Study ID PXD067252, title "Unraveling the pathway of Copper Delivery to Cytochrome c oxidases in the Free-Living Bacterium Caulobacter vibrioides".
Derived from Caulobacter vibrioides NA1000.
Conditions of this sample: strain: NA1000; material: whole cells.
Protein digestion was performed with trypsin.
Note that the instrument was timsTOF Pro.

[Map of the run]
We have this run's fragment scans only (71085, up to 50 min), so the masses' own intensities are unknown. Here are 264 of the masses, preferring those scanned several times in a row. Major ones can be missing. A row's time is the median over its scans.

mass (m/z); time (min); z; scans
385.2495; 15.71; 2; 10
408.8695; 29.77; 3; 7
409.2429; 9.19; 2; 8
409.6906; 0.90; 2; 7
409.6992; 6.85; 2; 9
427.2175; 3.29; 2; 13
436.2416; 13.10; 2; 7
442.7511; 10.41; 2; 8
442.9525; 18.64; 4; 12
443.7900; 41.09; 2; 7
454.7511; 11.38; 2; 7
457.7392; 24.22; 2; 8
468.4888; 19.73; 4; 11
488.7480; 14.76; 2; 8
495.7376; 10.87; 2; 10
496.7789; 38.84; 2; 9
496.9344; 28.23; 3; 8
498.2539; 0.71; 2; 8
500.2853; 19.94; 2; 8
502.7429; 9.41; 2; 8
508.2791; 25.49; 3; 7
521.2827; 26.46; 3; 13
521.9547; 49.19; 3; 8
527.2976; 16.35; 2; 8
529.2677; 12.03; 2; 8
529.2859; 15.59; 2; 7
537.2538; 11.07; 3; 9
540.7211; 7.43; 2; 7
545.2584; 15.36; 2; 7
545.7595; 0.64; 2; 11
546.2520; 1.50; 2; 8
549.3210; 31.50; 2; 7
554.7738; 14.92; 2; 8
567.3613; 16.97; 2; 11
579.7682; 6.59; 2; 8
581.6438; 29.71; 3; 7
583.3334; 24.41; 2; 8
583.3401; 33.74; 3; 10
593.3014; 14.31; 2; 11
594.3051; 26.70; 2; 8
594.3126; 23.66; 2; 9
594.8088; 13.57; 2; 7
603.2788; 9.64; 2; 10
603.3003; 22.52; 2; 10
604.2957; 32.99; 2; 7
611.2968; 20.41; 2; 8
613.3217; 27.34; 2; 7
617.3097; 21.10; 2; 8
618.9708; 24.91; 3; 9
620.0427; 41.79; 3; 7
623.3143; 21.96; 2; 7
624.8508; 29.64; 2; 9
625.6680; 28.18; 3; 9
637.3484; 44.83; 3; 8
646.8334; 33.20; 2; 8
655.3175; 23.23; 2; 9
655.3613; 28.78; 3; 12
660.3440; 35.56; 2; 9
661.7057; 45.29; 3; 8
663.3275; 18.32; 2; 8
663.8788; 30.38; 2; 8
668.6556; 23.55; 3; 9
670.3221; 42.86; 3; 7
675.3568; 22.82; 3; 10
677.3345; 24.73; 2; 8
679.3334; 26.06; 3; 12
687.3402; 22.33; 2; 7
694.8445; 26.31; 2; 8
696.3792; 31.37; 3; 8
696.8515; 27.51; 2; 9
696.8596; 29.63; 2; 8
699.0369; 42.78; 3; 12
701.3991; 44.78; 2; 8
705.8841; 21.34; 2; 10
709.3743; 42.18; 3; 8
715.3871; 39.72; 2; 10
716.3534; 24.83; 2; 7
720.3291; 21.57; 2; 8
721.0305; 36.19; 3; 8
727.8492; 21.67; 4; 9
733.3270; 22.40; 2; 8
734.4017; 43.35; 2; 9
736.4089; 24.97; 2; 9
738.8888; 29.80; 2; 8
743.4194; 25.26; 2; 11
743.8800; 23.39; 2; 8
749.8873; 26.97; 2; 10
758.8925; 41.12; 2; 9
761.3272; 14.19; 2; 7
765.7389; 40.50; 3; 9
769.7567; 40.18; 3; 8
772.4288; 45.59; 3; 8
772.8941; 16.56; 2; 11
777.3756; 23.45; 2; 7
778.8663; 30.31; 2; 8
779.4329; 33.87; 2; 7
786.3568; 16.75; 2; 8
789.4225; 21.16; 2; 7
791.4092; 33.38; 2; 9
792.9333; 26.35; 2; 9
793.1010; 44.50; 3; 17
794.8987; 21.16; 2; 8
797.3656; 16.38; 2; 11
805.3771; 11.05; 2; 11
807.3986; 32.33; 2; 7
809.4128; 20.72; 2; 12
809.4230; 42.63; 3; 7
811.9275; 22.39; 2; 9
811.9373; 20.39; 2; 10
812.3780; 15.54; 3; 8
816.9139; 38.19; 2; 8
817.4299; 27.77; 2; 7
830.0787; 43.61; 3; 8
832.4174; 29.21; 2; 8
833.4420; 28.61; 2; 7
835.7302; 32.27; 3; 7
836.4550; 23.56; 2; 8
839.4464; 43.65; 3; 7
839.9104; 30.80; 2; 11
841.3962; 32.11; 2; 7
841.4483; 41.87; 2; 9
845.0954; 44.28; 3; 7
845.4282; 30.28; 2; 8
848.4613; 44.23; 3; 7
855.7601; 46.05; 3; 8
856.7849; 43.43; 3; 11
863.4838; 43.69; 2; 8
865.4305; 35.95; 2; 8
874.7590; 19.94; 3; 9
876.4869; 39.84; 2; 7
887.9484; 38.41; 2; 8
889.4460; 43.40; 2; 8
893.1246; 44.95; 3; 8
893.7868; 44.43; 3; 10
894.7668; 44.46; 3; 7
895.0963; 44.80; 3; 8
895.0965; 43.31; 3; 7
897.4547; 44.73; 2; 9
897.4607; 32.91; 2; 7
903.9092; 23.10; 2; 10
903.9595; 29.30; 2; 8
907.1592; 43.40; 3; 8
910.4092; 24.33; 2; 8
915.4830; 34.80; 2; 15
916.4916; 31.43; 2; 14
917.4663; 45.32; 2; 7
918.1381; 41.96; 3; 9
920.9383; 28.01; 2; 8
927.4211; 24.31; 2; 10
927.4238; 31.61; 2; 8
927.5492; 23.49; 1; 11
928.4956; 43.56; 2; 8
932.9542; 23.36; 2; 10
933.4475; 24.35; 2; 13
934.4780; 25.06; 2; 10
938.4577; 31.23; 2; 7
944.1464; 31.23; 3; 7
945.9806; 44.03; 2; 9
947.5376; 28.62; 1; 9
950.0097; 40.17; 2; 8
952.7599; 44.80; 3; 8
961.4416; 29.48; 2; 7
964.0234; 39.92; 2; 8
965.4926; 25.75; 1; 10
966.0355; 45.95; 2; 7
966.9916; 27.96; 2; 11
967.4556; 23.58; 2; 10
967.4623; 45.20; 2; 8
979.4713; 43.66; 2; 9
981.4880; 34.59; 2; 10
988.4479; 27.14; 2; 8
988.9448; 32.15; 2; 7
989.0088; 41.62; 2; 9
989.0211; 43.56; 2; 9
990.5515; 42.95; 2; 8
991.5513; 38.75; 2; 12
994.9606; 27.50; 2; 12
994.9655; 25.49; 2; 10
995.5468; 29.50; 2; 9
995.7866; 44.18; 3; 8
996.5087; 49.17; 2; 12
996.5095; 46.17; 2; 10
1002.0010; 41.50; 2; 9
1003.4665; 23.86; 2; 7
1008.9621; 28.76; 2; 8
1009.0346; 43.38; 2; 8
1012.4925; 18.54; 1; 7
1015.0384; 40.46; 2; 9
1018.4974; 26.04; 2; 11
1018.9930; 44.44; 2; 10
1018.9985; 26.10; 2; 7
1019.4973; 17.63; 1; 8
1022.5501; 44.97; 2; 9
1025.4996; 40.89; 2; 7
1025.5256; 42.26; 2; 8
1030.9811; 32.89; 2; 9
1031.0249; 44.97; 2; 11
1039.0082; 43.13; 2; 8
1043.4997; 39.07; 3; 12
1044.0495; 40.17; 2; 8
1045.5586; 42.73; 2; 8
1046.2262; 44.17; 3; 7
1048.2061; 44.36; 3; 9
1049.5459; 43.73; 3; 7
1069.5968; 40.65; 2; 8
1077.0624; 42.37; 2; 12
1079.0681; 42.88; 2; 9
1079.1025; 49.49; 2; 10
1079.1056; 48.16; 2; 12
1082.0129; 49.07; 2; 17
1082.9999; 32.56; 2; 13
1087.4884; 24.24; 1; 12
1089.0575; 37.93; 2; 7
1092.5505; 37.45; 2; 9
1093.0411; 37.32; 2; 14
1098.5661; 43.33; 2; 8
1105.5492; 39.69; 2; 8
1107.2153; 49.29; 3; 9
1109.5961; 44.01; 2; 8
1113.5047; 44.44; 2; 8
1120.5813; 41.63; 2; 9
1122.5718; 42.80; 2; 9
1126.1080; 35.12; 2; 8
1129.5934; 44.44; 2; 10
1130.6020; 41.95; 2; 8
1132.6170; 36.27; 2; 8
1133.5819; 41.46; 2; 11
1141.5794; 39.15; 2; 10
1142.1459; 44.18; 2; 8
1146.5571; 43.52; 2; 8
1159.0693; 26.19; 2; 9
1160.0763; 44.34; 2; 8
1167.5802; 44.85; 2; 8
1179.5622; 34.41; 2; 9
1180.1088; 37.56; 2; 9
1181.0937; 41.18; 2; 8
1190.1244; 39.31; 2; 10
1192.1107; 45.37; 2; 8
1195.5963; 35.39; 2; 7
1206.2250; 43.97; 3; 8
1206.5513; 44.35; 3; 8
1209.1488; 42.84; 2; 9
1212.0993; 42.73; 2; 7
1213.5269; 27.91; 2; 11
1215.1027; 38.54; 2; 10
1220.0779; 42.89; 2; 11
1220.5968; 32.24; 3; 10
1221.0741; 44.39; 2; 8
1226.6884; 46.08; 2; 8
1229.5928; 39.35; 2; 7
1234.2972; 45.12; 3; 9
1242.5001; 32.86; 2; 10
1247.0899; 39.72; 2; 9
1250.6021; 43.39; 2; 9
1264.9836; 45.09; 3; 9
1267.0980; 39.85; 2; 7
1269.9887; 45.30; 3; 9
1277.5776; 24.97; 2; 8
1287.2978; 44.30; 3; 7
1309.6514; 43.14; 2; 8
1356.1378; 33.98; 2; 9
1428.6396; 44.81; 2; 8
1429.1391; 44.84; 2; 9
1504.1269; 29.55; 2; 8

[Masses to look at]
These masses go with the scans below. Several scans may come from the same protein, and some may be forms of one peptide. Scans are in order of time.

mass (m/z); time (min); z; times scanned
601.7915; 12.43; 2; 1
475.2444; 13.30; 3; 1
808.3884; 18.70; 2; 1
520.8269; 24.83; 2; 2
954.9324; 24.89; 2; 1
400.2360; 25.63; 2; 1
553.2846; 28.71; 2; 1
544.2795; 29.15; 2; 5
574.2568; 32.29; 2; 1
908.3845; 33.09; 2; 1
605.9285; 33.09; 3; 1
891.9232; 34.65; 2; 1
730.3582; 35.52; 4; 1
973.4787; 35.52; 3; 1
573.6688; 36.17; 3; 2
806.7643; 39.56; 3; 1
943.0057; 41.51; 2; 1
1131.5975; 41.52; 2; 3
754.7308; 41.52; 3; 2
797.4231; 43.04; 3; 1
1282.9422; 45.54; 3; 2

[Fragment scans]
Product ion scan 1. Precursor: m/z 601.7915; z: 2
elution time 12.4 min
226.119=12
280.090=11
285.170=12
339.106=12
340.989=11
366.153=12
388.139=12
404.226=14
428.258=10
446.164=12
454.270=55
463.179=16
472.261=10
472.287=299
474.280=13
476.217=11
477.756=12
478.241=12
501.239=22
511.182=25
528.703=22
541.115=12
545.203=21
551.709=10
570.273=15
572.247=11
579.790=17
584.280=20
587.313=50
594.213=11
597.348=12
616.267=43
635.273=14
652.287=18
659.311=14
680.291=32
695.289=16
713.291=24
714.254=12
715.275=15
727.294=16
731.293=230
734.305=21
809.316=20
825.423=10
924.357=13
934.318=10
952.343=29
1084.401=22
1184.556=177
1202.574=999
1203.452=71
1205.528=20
First choice: QRTDDDPTVR
ID confidence: 0.90
Protein: Ribonuclease P protein component (rnpA, B8H1E9)
Ion assignments: 1202.574 (prec); 472.287 (y4); 731.293 (b6); 587.313 (y5); 616.267 (b5); 501.239 (b4); 285.170 (b2); 366.153 (b6++)

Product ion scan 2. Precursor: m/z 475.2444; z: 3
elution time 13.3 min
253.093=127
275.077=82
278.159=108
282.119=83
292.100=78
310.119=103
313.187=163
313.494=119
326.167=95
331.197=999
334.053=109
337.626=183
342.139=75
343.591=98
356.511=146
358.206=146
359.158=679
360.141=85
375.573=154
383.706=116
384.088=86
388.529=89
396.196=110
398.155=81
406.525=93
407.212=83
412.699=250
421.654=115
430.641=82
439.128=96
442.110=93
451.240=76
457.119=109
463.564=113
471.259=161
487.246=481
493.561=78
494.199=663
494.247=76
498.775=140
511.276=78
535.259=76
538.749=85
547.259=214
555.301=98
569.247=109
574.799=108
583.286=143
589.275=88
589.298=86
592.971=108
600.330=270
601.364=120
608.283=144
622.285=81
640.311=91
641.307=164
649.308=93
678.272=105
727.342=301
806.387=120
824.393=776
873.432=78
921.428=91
First choice: KTQEIPSGHDPSK
ID confidence: 0.99
Protein: Protease II PtrB (ptrB, A0A0H3C724)
Ion assignments: 331.197 (y3); 824.393 (y8); 359.158 (int(TQE)); 494.199 (int(PSGHD)); 487.246 (b4); 727.342 (y7); 600.330 (b5); 412.699 (y8++); 547.259 (b10++); 313.187 (y3-H2O); 358.206 (b3); 583.286 (y5); 253.093 (int(HD)); 806.387 (y8-H2O); 383.706 (b7-H2O++); 640.311 (y6); 589.275 (y11-NH3++); 538.749 (b10-NH3++); 282.119 (int(SGH)); 622.285 (y6-H2O)

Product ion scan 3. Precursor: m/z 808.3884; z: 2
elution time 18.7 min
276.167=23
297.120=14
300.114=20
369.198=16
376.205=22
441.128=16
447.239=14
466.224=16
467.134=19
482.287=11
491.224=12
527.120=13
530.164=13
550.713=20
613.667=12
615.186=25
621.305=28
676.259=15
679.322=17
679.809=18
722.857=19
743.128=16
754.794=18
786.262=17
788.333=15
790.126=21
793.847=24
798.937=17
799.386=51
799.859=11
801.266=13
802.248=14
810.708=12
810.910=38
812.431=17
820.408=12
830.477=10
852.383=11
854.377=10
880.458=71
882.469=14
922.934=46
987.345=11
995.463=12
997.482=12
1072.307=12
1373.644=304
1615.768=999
First choice: EIPSGHDPSKYETR
ID confidence: 0.35
Protein: Protease II PtrB (ptrB, A0A0H3C724), if the peptide is right
Ion assignments: 1615.768 (prec); 1373.644 (y12); 880.458 (y7); 799.386 (prec-H2O++); 621.305 (b6); 276.167 (y2); 466.224 (b5-H2O); 995.463 (y8)

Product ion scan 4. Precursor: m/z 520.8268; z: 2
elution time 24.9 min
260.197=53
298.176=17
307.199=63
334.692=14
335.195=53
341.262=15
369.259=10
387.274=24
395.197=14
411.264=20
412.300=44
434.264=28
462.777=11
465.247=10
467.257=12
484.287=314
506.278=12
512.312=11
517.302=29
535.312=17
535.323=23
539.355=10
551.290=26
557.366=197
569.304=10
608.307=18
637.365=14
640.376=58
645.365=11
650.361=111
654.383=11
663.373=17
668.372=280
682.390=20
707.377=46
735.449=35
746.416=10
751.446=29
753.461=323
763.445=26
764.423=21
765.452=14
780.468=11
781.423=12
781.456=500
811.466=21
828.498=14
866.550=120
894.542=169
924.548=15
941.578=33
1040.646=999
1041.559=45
First choice: VLRDPSLIK
ID confidence: 0.99
Protein: Protease II PtrB (ptrB, A0A0H3C724)
Ion assignments: 1040.646 (prec); 781.456 (b7); 753.461 (a7); 484.287 (b4); 668.372 (b6); 557.366 (y5); 894.542 (b8); 866.550 (a8); 650.361 (b6-H2O); 640.376 (a6); 260.197 (y2); 941.578 (y8); 763.445 (b7-H2O); 764.423 (b7-NH3); 811.466 (y7-NH3); 298.176 (int(PSL)); 924.548 (y8-NH3); 341.262 (a3); 334.692 (b6++); 828.498 (y7); 467.257 (b4-NH3); 512.312 (prec-NH3++); 654.383 (y6-H2O); 462.777 (y8-NH3++); 539.355 (y5-H2O); 369.259 (b3)

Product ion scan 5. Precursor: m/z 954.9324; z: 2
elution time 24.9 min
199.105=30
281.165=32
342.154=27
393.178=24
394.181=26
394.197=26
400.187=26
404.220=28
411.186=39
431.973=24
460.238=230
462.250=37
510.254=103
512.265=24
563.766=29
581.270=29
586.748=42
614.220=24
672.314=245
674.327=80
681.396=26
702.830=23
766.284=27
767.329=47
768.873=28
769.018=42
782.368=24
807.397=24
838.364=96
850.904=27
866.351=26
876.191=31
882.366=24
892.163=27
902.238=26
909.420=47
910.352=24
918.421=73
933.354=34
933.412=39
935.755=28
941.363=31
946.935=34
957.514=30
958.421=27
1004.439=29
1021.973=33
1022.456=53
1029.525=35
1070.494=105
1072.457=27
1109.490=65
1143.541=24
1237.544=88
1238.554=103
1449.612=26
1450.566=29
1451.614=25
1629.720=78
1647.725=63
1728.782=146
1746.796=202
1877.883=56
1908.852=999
First choice: SN[Deamidated]GALHDAAPSSQPDPTVSG
ID confidence: 0.85
Protein: Ribonuclease P protein component (rnpA, B8H1E9)
Ion assignments: 1908.852 (prec); 672.314 (y7); 460.238 (y5); 1746.796 (b18); 1728.782 (b18-H2O); 510.254 (int(PDPTV)); 1238.554 (b13 M+1); 838.364 (b9); 1237.544 (b13); 1629.720 (b17-H2O); 1109.490 (b12); 1647.725 (b17); 1022.456 (b11); 767.329 (b8); 411.186 (int(PDPT)); 581.270 (b6); 1004.439 (b11-H2O); 1449.612 (b15); 782.368 (y8-H2O)

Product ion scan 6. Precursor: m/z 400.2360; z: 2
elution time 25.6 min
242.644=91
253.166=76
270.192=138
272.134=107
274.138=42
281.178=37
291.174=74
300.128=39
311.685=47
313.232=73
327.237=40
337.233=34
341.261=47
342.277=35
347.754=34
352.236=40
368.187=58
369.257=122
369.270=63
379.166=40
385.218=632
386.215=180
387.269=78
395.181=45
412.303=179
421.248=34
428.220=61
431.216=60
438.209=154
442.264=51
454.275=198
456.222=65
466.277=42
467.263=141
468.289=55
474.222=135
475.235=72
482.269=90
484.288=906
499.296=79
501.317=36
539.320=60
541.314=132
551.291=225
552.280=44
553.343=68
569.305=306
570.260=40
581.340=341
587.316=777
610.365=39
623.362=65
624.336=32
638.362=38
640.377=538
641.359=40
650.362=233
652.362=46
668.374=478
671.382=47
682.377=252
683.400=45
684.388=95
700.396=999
Relative to scan 4, the neutral mass is about 241.18 Da lighter. Shared peaks include that scan's b3, b4 and b6. Moved by the same mass: that scan's y7 to 587.316 (y5 here), y8 to 700.396 (y6 here).
First choice: VLRDPSL
ID confidence: 0.99
Protein: Protease II PtrB (ptrB, A0A0H3C724)
Ion assignments: 700.396 (y6); 484.288 (b4); 587.316 (y5); 385.218 (int(LRD)); 640.377 (a6); 668.374 (b6); 581.340 (b5); 569.305 (y5-H2O); 682.377 (y6-H2O); 650.362 (b6-H2O); 467.263 (b4-NH3); 270.192 (int(LR)); 369.257 (b3); 272.134 (int(RD)); 242.644 (b4++); 482.269 (int(LRDP)); 291.174 (b5++); 553.343 (a5); 456.222 (int(RDPS)); 431.216 (y4); 341.261 (a3); 466.277 (b4-H2O); 352.236 (b3-NH3)

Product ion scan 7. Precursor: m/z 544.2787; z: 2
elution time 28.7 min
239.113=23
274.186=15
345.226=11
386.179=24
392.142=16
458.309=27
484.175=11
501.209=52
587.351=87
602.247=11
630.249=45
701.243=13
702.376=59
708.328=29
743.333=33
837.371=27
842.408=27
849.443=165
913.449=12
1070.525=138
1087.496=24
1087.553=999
First choice: not identified

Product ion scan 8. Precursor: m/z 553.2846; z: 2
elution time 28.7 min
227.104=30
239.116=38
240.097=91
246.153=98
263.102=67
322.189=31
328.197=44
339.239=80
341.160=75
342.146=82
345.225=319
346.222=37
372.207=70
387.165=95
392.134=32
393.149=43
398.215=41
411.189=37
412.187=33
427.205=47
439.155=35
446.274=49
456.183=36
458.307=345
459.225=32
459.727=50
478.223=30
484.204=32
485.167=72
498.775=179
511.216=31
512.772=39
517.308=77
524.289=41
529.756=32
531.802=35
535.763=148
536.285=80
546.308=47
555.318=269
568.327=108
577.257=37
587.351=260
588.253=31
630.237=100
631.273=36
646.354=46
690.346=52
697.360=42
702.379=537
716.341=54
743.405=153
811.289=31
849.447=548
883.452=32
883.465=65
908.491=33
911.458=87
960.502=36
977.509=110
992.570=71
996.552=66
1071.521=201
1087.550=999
First choice: QQFDEIVAR
ID confidence: 0.99
Protein: MA superfamily peptidase (CCNA_01122, A0A0H3C6I6)
Ion assignments: 849.447 (y7); 702.379 (y6); 458.307 (y4); 345.225 (y3); 587.351 (y5); 977.509 (y8); 246.153 (y2); 387.165 (b3-NH3); 240.097 (b2-NH3); 328.197 (y3-NH3); 239.116 (b2-H2O)

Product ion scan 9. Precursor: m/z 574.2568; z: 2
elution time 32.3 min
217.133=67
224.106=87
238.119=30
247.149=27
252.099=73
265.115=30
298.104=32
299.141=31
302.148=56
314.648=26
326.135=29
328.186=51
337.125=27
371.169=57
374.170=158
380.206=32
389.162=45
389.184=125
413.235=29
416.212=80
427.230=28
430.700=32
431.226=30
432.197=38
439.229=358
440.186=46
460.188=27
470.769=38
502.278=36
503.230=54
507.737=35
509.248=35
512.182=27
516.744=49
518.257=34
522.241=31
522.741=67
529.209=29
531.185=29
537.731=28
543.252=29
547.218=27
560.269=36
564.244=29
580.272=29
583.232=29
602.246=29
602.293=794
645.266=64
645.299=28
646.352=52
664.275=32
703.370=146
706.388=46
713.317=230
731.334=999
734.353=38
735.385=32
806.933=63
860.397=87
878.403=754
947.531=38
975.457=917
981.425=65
First choice: DGPFEYYTR
ID confidence: 0.99
Protein: Protease II PtrB (ptrB, A0A0H3C724)
Ion assignments: 731.334 (y5); 975.457 (y7); 602.293 (y4); 878.403 (y6); 439.229 (y3); 374.170 (int(PFE)); 860.397 (y6-H2O); 252.099 (b3-H2O); 302.148 (int(GPF)); 516.744 (y8++); 507.737 (y8-H2O++); 430.700 (y6-H2O++)

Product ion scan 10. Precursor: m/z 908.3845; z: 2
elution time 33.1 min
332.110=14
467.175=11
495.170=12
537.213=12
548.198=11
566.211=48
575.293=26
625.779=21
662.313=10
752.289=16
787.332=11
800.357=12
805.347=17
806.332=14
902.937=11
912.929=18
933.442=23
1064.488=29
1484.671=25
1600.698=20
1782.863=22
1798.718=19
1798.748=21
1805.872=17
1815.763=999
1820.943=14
First choice: TDDYAWMKDDNWQK
ID confidence: 0.99
Protein: Protease II PtrB (ptrB, A0A0H3C724)
Ion assignments: 1815.763 (prec); 566.211 (b5); 1064.488 (y8); 575.293 (y4); 1484.671 (y11); 933.442 (y7); 625.779 (y9++); 805.347 (y6); 752.289 (b6); 332.110 (b3); 495.170 (b4); 800.357 (y12++); 548.198 (b5-H2O); 787.332 (y6-H2O); 467.175 (a4)

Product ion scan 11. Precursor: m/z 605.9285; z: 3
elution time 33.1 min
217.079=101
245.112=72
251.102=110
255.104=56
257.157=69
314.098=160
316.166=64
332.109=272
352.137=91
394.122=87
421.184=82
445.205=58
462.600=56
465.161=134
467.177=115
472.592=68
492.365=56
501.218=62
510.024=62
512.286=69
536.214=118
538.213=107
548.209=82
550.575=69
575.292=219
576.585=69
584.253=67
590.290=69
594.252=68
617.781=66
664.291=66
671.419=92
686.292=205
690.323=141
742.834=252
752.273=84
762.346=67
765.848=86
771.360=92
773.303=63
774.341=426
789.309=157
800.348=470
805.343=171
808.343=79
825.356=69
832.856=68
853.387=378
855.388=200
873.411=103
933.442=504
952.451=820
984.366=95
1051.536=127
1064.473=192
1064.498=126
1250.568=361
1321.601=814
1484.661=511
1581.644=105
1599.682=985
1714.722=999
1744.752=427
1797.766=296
Same neutral mass as scan 10, in a different charge state and at about the same time. Shared peaks include that scan's b3, y4, y6, y7, y8, y11 and y12++.
First choice: TDDYAWMKDDNWQK
ID confidence: 0.99
Protein: Protease II PtrB (ptrB, A0A0H3C724)
Ion assignments: 1714.722 (y13); 1599.682 (y12); 1321.601 (y10); 1484.661 (y11); 933.442 (y7); 800.348 (y12++); 1250.568 (y9); 332.109 (b3); 742.834 (y11++); 575.292 (y4); 1064.473 (y8); 805.343 (y6); 314.098 (b3-H2O); 690.323 (y5); 465.161 (int(DDYA)); 536.214 (int(DYAW)); 217.079 (b2); 394.122 (int(DDY)); 421.184 (int(YAW)); 548.209 (b5-H2O)

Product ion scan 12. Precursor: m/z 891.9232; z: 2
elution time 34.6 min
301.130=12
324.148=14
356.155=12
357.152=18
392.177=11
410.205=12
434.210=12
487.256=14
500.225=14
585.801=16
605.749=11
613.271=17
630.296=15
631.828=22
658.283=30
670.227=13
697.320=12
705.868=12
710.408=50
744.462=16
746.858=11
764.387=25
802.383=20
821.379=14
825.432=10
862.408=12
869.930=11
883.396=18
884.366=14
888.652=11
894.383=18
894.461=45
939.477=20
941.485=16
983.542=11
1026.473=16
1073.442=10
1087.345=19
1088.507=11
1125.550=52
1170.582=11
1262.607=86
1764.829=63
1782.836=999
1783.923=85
First choice: YEVEHWNDHWVIR
ID confidence: 0.99
Protein: Protease II PtrB (ptrB, A0A0H3C724)
Ion assignments: 1782.836 (prec); 1262.607 (y9); 1125.550 (y8); 710.408 (y5); 658.283 (b5); 939.477 (y7); 883.396 (prec-NH3++); 605.749 (b9++); 392.177 (b3); 825.432 (y6); 1073.442 (b8)

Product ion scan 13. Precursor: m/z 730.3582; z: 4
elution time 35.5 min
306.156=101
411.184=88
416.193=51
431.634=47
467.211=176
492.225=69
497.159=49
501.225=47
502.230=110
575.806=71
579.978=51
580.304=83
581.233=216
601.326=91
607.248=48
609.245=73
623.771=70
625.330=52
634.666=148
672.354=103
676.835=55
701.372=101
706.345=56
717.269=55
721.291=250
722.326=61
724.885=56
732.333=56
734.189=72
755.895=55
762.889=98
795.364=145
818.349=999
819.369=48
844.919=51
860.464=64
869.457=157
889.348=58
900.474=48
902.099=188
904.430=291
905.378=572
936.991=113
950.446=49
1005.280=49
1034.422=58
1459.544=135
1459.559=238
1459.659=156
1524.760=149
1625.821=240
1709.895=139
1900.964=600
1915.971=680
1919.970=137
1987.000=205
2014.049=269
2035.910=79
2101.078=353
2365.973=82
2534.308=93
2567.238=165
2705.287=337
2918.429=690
First choice: TLHDVNDHAPARPLSLYISPNDADMR
ID confidence: 0.99
Protein: MA superfamily peptidase (CCNA_01122, A0A0H3C6I6)
Ion assignments: 818.349 (y7); 2918.429 (prec); 1915.971 (y17); 1900.964 (b17); 905.378 (y8); 2101.078 (b19); 2014.049 (b18); 721.291 (y6); 1987.000 (y18); 902.099 (y24+++); 2567.238 (y23); 869.457 (b16++); 795.364 (b7); 502.230 (b9++); 306.156 (y2); 492.225 (y4); 860.464 (b16-H2O++); 579.978 (b16+++); 607.248 (y5); 501.225 (y9-NH3++)

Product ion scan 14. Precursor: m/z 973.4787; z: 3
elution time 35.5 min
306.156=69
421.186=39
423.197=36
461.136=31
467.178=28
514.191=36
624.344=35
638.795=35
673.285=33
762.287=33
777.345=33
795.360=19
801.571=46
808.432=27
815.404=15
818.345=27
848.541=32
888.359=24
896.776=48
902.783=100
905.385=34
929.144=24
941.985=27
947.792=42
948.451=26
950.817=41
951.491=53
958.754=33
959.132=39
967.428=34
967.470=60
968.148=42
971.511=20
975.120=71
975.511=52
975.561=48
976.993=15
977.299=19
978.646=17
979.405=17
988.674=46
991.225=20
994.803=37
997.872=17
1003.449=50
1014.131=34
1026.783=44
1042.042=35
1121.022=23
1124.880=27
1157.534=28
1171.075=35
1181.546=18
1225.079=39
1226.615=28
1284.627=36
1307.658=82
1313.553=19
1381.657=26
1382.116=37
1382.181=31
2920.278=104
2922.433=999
Same neutral mass as scan 13, in a different charge state and at about the same time. Recurring here: scan 13's b7, y2, y7 and y8.
First choice: TLHDVNDHAPARPLSLYISPNDADMR
ID confidence: 0.90
Protein: MA superfamily peptidase (CCNA_01122, A0A0H3C6I6)
Ion assignments: 306.156 (y2); 967.470 (prec-H2O+++); 1003.449 (b9); 421.186 (y3); 638.795 (y11-H2O++); 1042.042 (b19-H2O++); 905.385 (y8); 777.345 (b7-H2O); 1226.615 (y22++); 818.345 (y7); 941.985 (b17-H2O++); 1381.657 (y12); 888.359 (y8-NH3); 795.360 (b7); 1181.546 (y10)

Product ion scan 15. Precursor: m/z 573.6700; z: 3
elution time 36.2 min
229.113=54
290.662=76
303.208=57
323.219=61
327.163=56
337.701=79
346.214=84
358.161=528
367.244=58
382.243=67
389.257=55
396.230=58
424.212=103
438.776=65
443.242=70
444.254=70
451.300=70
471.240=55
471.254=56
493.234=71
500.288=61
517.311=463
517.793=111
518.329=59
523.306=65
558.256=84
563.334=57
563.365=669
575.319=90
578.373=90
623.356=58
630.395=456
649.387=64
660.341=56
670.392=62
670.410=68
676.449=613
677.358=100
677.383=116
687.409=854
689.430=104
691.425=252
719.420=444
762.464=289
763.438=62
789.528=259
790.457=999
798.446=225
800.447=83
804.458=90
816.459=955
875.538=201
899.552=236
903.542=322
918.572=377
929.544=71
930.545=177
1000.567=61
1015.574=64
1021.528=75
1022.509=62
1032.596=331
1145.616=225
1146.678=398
First choice: LPRPPSAAIEGLQITR
ID confidence: 0.99
Protein: MA superfamily peptidase (CCNA_01122, A0A0H3C6I6)
Ion assignments: 790.457 (b8); 816.459 (y7); 687.409 (y6); 517.311 (y4); 630.395 (y5); 719.420 (b7); 1032.596 (b10); 903.542 (b9); 762.464 (a8); 691.425 (a7); 798.446 (y7-H2O); 929.544 (y8); 670.392 (y6-NH3); 500.288 (y4-NH3); 367.244 (b3)

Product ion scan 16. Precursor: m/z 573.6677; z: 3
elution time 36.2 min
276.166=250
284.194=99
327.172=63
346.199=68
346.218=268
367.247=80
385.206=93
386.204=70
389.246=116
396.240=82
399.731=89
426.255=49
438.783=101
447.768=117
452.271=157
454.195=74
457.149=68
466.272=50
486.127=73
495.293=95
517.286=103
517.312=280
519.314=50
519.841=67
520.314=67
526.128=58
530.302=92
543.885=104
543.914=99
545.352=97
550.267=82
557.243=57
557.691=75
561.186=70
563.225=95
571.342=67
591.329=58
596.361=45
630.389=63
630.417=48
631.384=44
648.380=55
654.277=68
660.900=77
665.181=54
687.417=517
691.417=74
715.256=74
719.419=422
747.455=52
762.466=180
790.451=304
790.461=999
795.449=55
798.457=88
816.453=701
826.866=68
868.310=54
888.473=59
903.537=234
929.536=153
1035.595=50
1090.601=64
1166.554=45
The same precursor as scan 15 and at about the same time. Shared peaks include that scan's b7, b8, b9, y4, y5, y6, y7 and y8.
First choice: LPRPPSAAIEGLQITR
ID confidence: 0.99
Protein: MA superfamily peptidase (CCNA_01122, A0A0H3C6I6)
Ion assignments: 790.461 (b8); 816.453 (y7); 687.417 (y6); 719.419 (b7); 517.312 (y4); 276.166 (y2); 903.537 (b9); 452.271 (b9++); 929.536 (y8); 389.246 (y3); 385.206 (int(AAIE)); 399.731 (y7-H2O++); 798.457 (y7-H2O); 367.247 (b3); 691.417 (a7); 630.389 (y5); 648.380 (b6)

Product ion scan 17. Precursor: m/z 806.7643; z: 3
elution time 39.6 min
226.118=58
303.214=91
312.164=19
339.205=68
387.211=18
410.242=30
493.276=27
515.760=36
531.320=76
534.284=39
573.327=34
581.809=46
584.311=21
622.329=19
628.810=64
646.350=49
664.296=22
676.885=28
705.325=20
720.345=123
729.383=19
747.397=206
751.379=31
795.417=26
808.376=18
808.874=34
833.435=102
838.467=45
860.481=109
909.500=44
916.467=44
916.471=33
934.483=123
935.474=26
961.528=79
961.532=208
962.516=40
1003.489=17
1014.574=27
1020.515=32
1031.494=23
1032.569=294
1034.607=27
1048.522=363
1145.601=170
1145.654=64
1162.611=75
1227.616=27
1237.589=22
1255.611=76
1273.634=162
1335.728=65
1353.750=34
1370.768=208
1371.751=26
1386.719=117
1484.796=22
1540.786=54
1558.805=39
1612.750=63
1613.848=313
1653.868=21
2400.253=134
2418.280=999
First choice: RVMFGEITNPQLATITDLDKR
ID confidence: 0.99
Protein: NADH-quinone oxidoreductase chain M (nuoM, A0A0H3C7Z6)
Ion assignments: 2418.280 (prec); 1048.522 (b9); 1032.569 (y9); 961.532 (y8); 1370.768 (y12); 747.397 (y6); 1273.634 (b11); 934.483 (b8); 720.345 (b6); 1386.719 (b12); 860.481 (y7); 833.435 (b7); 303.214 (y2); 531.320 (y4); 1255.611 (b11-H2O); 339.205 (int(PQL)); 628.810 (b11-NH3++); 1145.654 (y10); 226.118 (int(PQ)); 1540.786 (b14-H2O); 646.350 (y5); 534.284 (b4); 1558.805 (b14); 515.760 (b9-H2O++); 1353.750 (y12-NH3); 573.327 (y10++); 916.471 (b8-H2O); 410.242 (int(PQLA)); 676.885 (y12-H2O++); 935.474 (b17-H2O++); 1031.494 (b9-NH3); 1484.796 (y13); 1653.868 (b15-H2O); 729.383 (b13++); 387.211 (b3)

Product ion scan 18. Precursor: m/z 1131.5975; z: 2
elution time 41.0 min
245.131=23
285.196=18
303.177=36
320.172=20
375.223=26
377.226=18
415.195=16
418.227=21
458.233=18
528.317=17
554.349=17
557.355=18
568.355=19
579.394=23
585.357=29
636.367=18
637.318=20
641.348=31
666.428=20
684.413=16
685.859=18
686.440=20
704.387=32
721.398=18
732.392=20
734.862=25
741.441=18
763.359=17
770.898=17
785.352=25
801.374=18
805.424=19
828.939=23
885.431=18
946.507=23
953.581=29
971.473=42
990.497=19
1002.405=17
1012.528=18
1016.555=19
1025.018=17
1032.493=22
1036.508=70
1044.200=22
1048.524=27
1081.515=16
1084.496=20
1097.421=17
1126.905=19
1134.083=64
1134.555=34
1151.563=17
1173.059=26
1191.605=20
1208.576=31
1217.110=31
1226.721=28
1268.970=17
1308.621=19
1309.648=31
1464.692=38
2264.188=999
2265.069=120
Relative to scan 17, this peptide measures about 156.09 Da lighter. Recurring here: that scan's b9. Moved by the same mass: scan 17's y4 to 375.223 (y3 here), y7 to 704.387 (y6 here), y8 to 805.424 (y7 here).
First choice: RVMFGEITNPQLATITDLDK
ID confidence: 0.90
Protein: NADH-quinone oxidoreductase chain M (nuoM, A0A0H3C7Z6)
Ion assignments: 704.387 (y6); 1048.524 (b9); 375.223 (y3); 637.318 (b11++); 805.424 (y7); 770.898 (b14-H2O++)

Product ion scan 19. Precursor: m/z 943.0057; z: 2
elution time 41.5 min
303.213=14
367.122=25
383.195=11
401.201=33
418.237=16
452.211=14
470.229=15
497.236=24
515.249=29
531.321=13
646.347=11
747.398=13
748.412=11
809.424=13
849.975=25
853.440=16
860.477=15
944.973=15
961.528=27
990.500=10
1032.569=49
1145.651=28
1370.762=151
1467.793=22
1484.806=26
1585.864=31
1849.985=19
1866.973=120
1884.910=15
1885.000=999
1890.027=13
Relative to scan 17, the neutral mass is about 533.27 Da lighter. The peaks in common include that scan's y5, y6, y7, y8, y9, y10, y12 and y13. Moved by the same mass: scan 17's b8 to 401.201 (b4 here), b9 to 515.249 (b5 here), b12 to 853.440 (b8 here).
First choice: GEITNPQLATITDLDKR
ID confidence: 0.99
Protein: NADH-quinone oxidoreductase chain M (nuoM, A0A0H3C7Z6)
Ion assignments: 1885.000 (prec); 1370.762 (y12); 1032.569 (y9); 401.201 (b4); 1585.864 (y14); 515.249 (b5); 1145.651 (y10); 961.528 (y8); 1484.806 (y13); 849.975 (y15++); 497.236 (b5-H2O); 1467.793 (b14); 418.237 (y3); 853.440 (b8); 860.477 (y7); 303.213 (y2); 531.321 (y4); 747.398 (y6); 383.195 (b4-H2O); 646.347 (y5)

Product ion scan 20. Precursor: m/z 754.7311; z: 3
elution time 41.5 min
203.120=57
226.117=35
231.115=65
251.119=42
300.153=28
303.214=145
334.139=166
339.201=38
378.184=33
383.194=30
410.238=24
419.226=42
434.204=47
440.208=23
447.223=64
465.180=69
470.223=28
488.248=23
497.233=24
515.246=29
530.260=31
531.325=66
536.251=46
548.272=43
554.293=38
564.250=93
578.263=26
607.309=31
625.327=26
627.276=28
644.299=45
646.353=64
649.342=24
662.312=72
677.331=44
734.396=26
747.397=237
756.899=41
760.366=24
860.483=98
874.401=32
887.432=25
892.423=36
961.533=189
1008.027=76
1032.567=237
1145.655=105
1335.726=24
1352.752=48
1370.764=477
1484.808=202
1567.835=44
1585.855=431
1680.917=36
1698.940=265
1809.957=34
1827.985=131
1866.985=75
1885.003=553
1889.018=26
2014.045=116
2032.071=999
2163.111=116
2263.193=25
Against scan 17, this peptide measures about 156.10 Da lighter. The peaks in common include scan 17's y5, y6, y7, y8, y9, y10, y12 and y13. Shifted by that mass: scan 17's b3 to 231.115 (b2 here), b4 to 378.184 (b3 here), b6 to 564.250 (b5 here), b7 to 677.331 (b6 here), b9 to 892.423 (b8 here).
First choice: VMFGEITNPQLATITDLDKR
ID confidence: 0.99
Protein: NADH-quinone oxidoreductase chain M (nuoM, A0A0H3C7Z6)
Ion assignments: 2032.071 (y18); 1885.003 (y17); 1370.764 (y12); 1585.855 (y14); 1698.940 (y15); 747.397 (y6); 1032.567 (y9); 1484.808 (y13); 961.533 (y8); 334.139 (int(FGE)); 303.214 (y2); 1827.985 (y16); 2163.111 (y19); 2014.045 (y18-H2O); 1145.655 (y10); 860.483 (y7); 564.250 (b5); 1008.027 (y18-NH3++); 1866.985 (y17-H2O); 465.180 (int(MFGE)); 531.325 (y4); 231.115 (b2); 447.223 (int(FGEI)); 646.353 (y5); 203.120 (a2); 1352.752 (y12-H2O); 536.251 (a5); 1567.835 (y14-H2O); 677.331 (b6); 339.201 (int(PQL)); 1680.917 (y15-H2O); 892.423 (b8); 226.117 (int(PQ)); 1809.957 (y16-H2O); 378.184 (b3); 300.153 (int(GEI)); 734.396 (y13-NH3++); 760.366 (b7-H2O); 649.342 (a6); 410.238 (int(PQLA))

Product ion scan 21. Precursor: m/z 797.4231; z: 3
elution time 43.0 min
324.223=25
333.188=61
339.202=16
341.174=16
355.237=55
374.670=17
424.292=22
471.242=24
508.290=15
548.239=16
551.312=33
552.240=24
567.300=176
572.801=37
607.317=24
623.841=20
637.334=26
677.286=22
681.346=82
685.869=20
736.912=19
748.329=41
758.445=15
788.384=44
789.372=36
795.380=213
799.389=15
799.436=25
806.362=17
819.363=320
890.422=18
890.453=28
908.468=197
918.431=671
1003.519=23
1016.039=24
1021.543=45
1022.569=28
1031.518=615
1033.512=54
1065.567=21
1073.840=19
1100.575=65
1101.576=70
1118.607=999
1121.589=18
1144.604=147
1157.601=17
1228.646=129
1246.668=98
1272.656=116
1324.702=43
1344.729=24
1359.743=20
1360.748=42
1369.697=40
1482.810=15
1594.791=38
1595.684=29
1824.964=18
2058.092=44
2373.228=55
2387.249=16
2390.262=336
First choice: DRFEEAAVLLQPLLNNPHASR
ID confidence: 0.99
Protein: MA superfamily peptidase (CCNA_01122, A0A0H3C6I6)
Ion assignments: 1118.607 (y10); 918.431 (b8); 1031.518 (b9); 2390.262 (prec); 819.363 (b7); 795.380 (y7); 908.468 (y8); 567.300 (y5); 1144.604 (b10); 1228.646 (y11-H2O); 1272.656 (b11); 1246.668 (y11); 681.346 (y6); 1101.576 (y10-NH3); 1100.575 (y10-H2O); 333.188 (y3); 355.237 (int(LLQ)); 1021.543 (y9); 2058.092 (b18); 748.329 (b6); 1369.697 (b12); 572.801 (b10++); 890.453 (y8-H2O); 1003.519 (a9); 677.286 (b5); 623.841 (y11++); 1359.743 (y12); 736.912 (y13++); 374.670 (b6++); 341.174 (y6++); 339.202 (int(LQP)); 548.239 (b4); 1482.810 (b13)

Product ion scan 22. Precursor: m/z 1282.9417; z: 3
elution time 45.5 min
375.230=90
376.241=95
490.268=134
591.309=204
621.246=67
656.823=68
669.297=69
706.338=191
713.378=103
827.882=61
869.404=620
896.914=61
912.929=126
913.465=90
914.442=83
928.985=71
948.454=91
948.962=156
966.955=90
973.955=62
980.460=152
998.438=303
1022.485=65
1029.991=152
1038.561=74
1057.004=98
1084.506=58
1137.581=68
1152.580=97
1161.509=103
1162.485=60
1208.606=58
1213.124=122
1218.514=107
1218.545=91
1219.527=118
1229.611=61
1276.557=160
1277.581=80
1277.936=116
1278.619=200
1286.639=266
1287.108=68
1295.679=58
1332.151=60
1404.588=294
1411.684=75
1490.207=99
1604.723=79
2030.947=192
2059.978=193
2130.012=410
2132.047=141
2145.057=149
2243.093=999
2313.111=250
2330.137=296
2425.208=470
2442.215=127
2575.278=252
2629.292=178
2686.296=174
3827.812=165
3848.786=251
First choice: VVVTAQDGAEHAIAFDEAAYALSLEGGYEYDTDTVR
ID confidence: 0.90
Protein: Protease II PtrB (ptrB, A0A0H3C724)
Ion assignments: 2243.093 (b22); 869.404 (y7); 2425.208 (b24-H2O); 2130.012 (b21); 998.438 (y8); 2330.137 (b23); 1404.588 (y12); 1286.639 (b25++); 2313.111 (b23-NH3); 591.309 (y5); 706.338 (y6); 2629.292 (b26); 2686.296 (b27); 948.962 (b19++ M+1); 1029.991 (b20++); 490.268 (y4); 912.929 (b18++); 1213.124 (b24-H2O++); 1219.527 (y10 M+1); 1218.514 (y10); 713.378 (b7); 1161.509 (y9); 1057.004 (b21-NH3++); 948.454 (b19++); 375.230 (y3); 1604.723 (y14)

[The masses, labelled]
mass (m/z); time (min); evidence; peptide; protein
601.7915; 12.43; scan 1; QRTDDDPTVR; rnpA
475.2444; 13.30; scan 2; KTQEIPSGHDPSK; ptrB
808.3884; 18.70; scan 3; EIPSGHDPSKYETR (only a guess); ptrB, if the peptide is right
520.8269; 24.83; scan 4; VLRDPSLIK; ptrB
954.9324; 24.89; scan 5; SN[Deamidated]GALHDAAPSSQPDPTVSG; rnpA
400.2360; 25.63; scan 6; VLRDPSL; ptrB
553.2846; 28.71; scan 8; QQFDEIVAR; MA superfamily peptidase (A0A0H3C6I6)
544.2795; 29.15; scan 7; no label; -
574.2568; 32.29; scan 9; DGPFEYYTR; ptrB
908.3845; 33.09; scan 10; TDDYAWMKDDNWQK; ptrB
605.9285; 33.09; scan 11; TDDYAWMKDDNWQK; ptrB
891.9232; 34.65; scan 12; YEVEHWNDHWVIR; ptrB
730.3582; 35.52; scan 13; TLHDVNDHAPARPLSLYISPNDADMR; MA superfamily peptidase (A0A0H3C6I6)
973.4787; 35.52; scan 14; TLHDVNDHAPARPLSLYISPNDADMR; MA superfamily peptidase (A0A0H3C6I6)
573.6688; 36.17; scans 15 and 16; LPRPPSAAIEGLQITR; MA superfamily peptidase (A0A0H3C6I6)
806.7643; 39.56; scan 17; RVMFGEITNPQLATITDLDKR; nuoM
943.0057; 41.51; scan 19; GEITNPQLATITDLDKR; nuoM
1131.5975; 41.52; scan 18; RVMFGEITNPQLATITDLDK; nuoM
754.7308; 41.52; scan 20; VMFGEITNPQLATITDLDKR; nuoM
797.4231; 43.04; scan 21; DRFEEAAVLLQPLLNNPHASR; MA superfamily peptidase (A0A0H3C6I6)
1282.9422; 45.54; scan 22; VVVTAQDGAEHAIAFDEAAYALSLEGGYEYDTDTVR; ptrB

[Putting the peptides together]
- Scans 1 and 5: 2 peptides of Ribonuclease P protein component (rnpA, B8H1E9). These scans cover residues 39-48 and 130-149 of its 149 residues.
- Scans 2, 4, 6, 9, 10, 11, 12 and 22: 7 peptides of Protease II PtrB (ptrB, A0A0H3C724). These scans cover residues 58-80, 127-135, 316-328, 386-421 and 447-459 of its 730 residues. Scan 3 may belong here too.
- Scans 8, 13, 14, 15, 16 and 21: 4 peptides of MA superfamily peptidase (CCNA_01122, A0A0H3C6I6). These scans cover residues 69-94, 274-289, 458-478 and 486-494 of its 511 residues.
- Scans 17, 18, 19 and 20: 4 peptides of NADH-quinone oxidoreductase chain M (nuoM, A0A0H3C7Z6). These scans cover residues 437-457 of its 500 residues.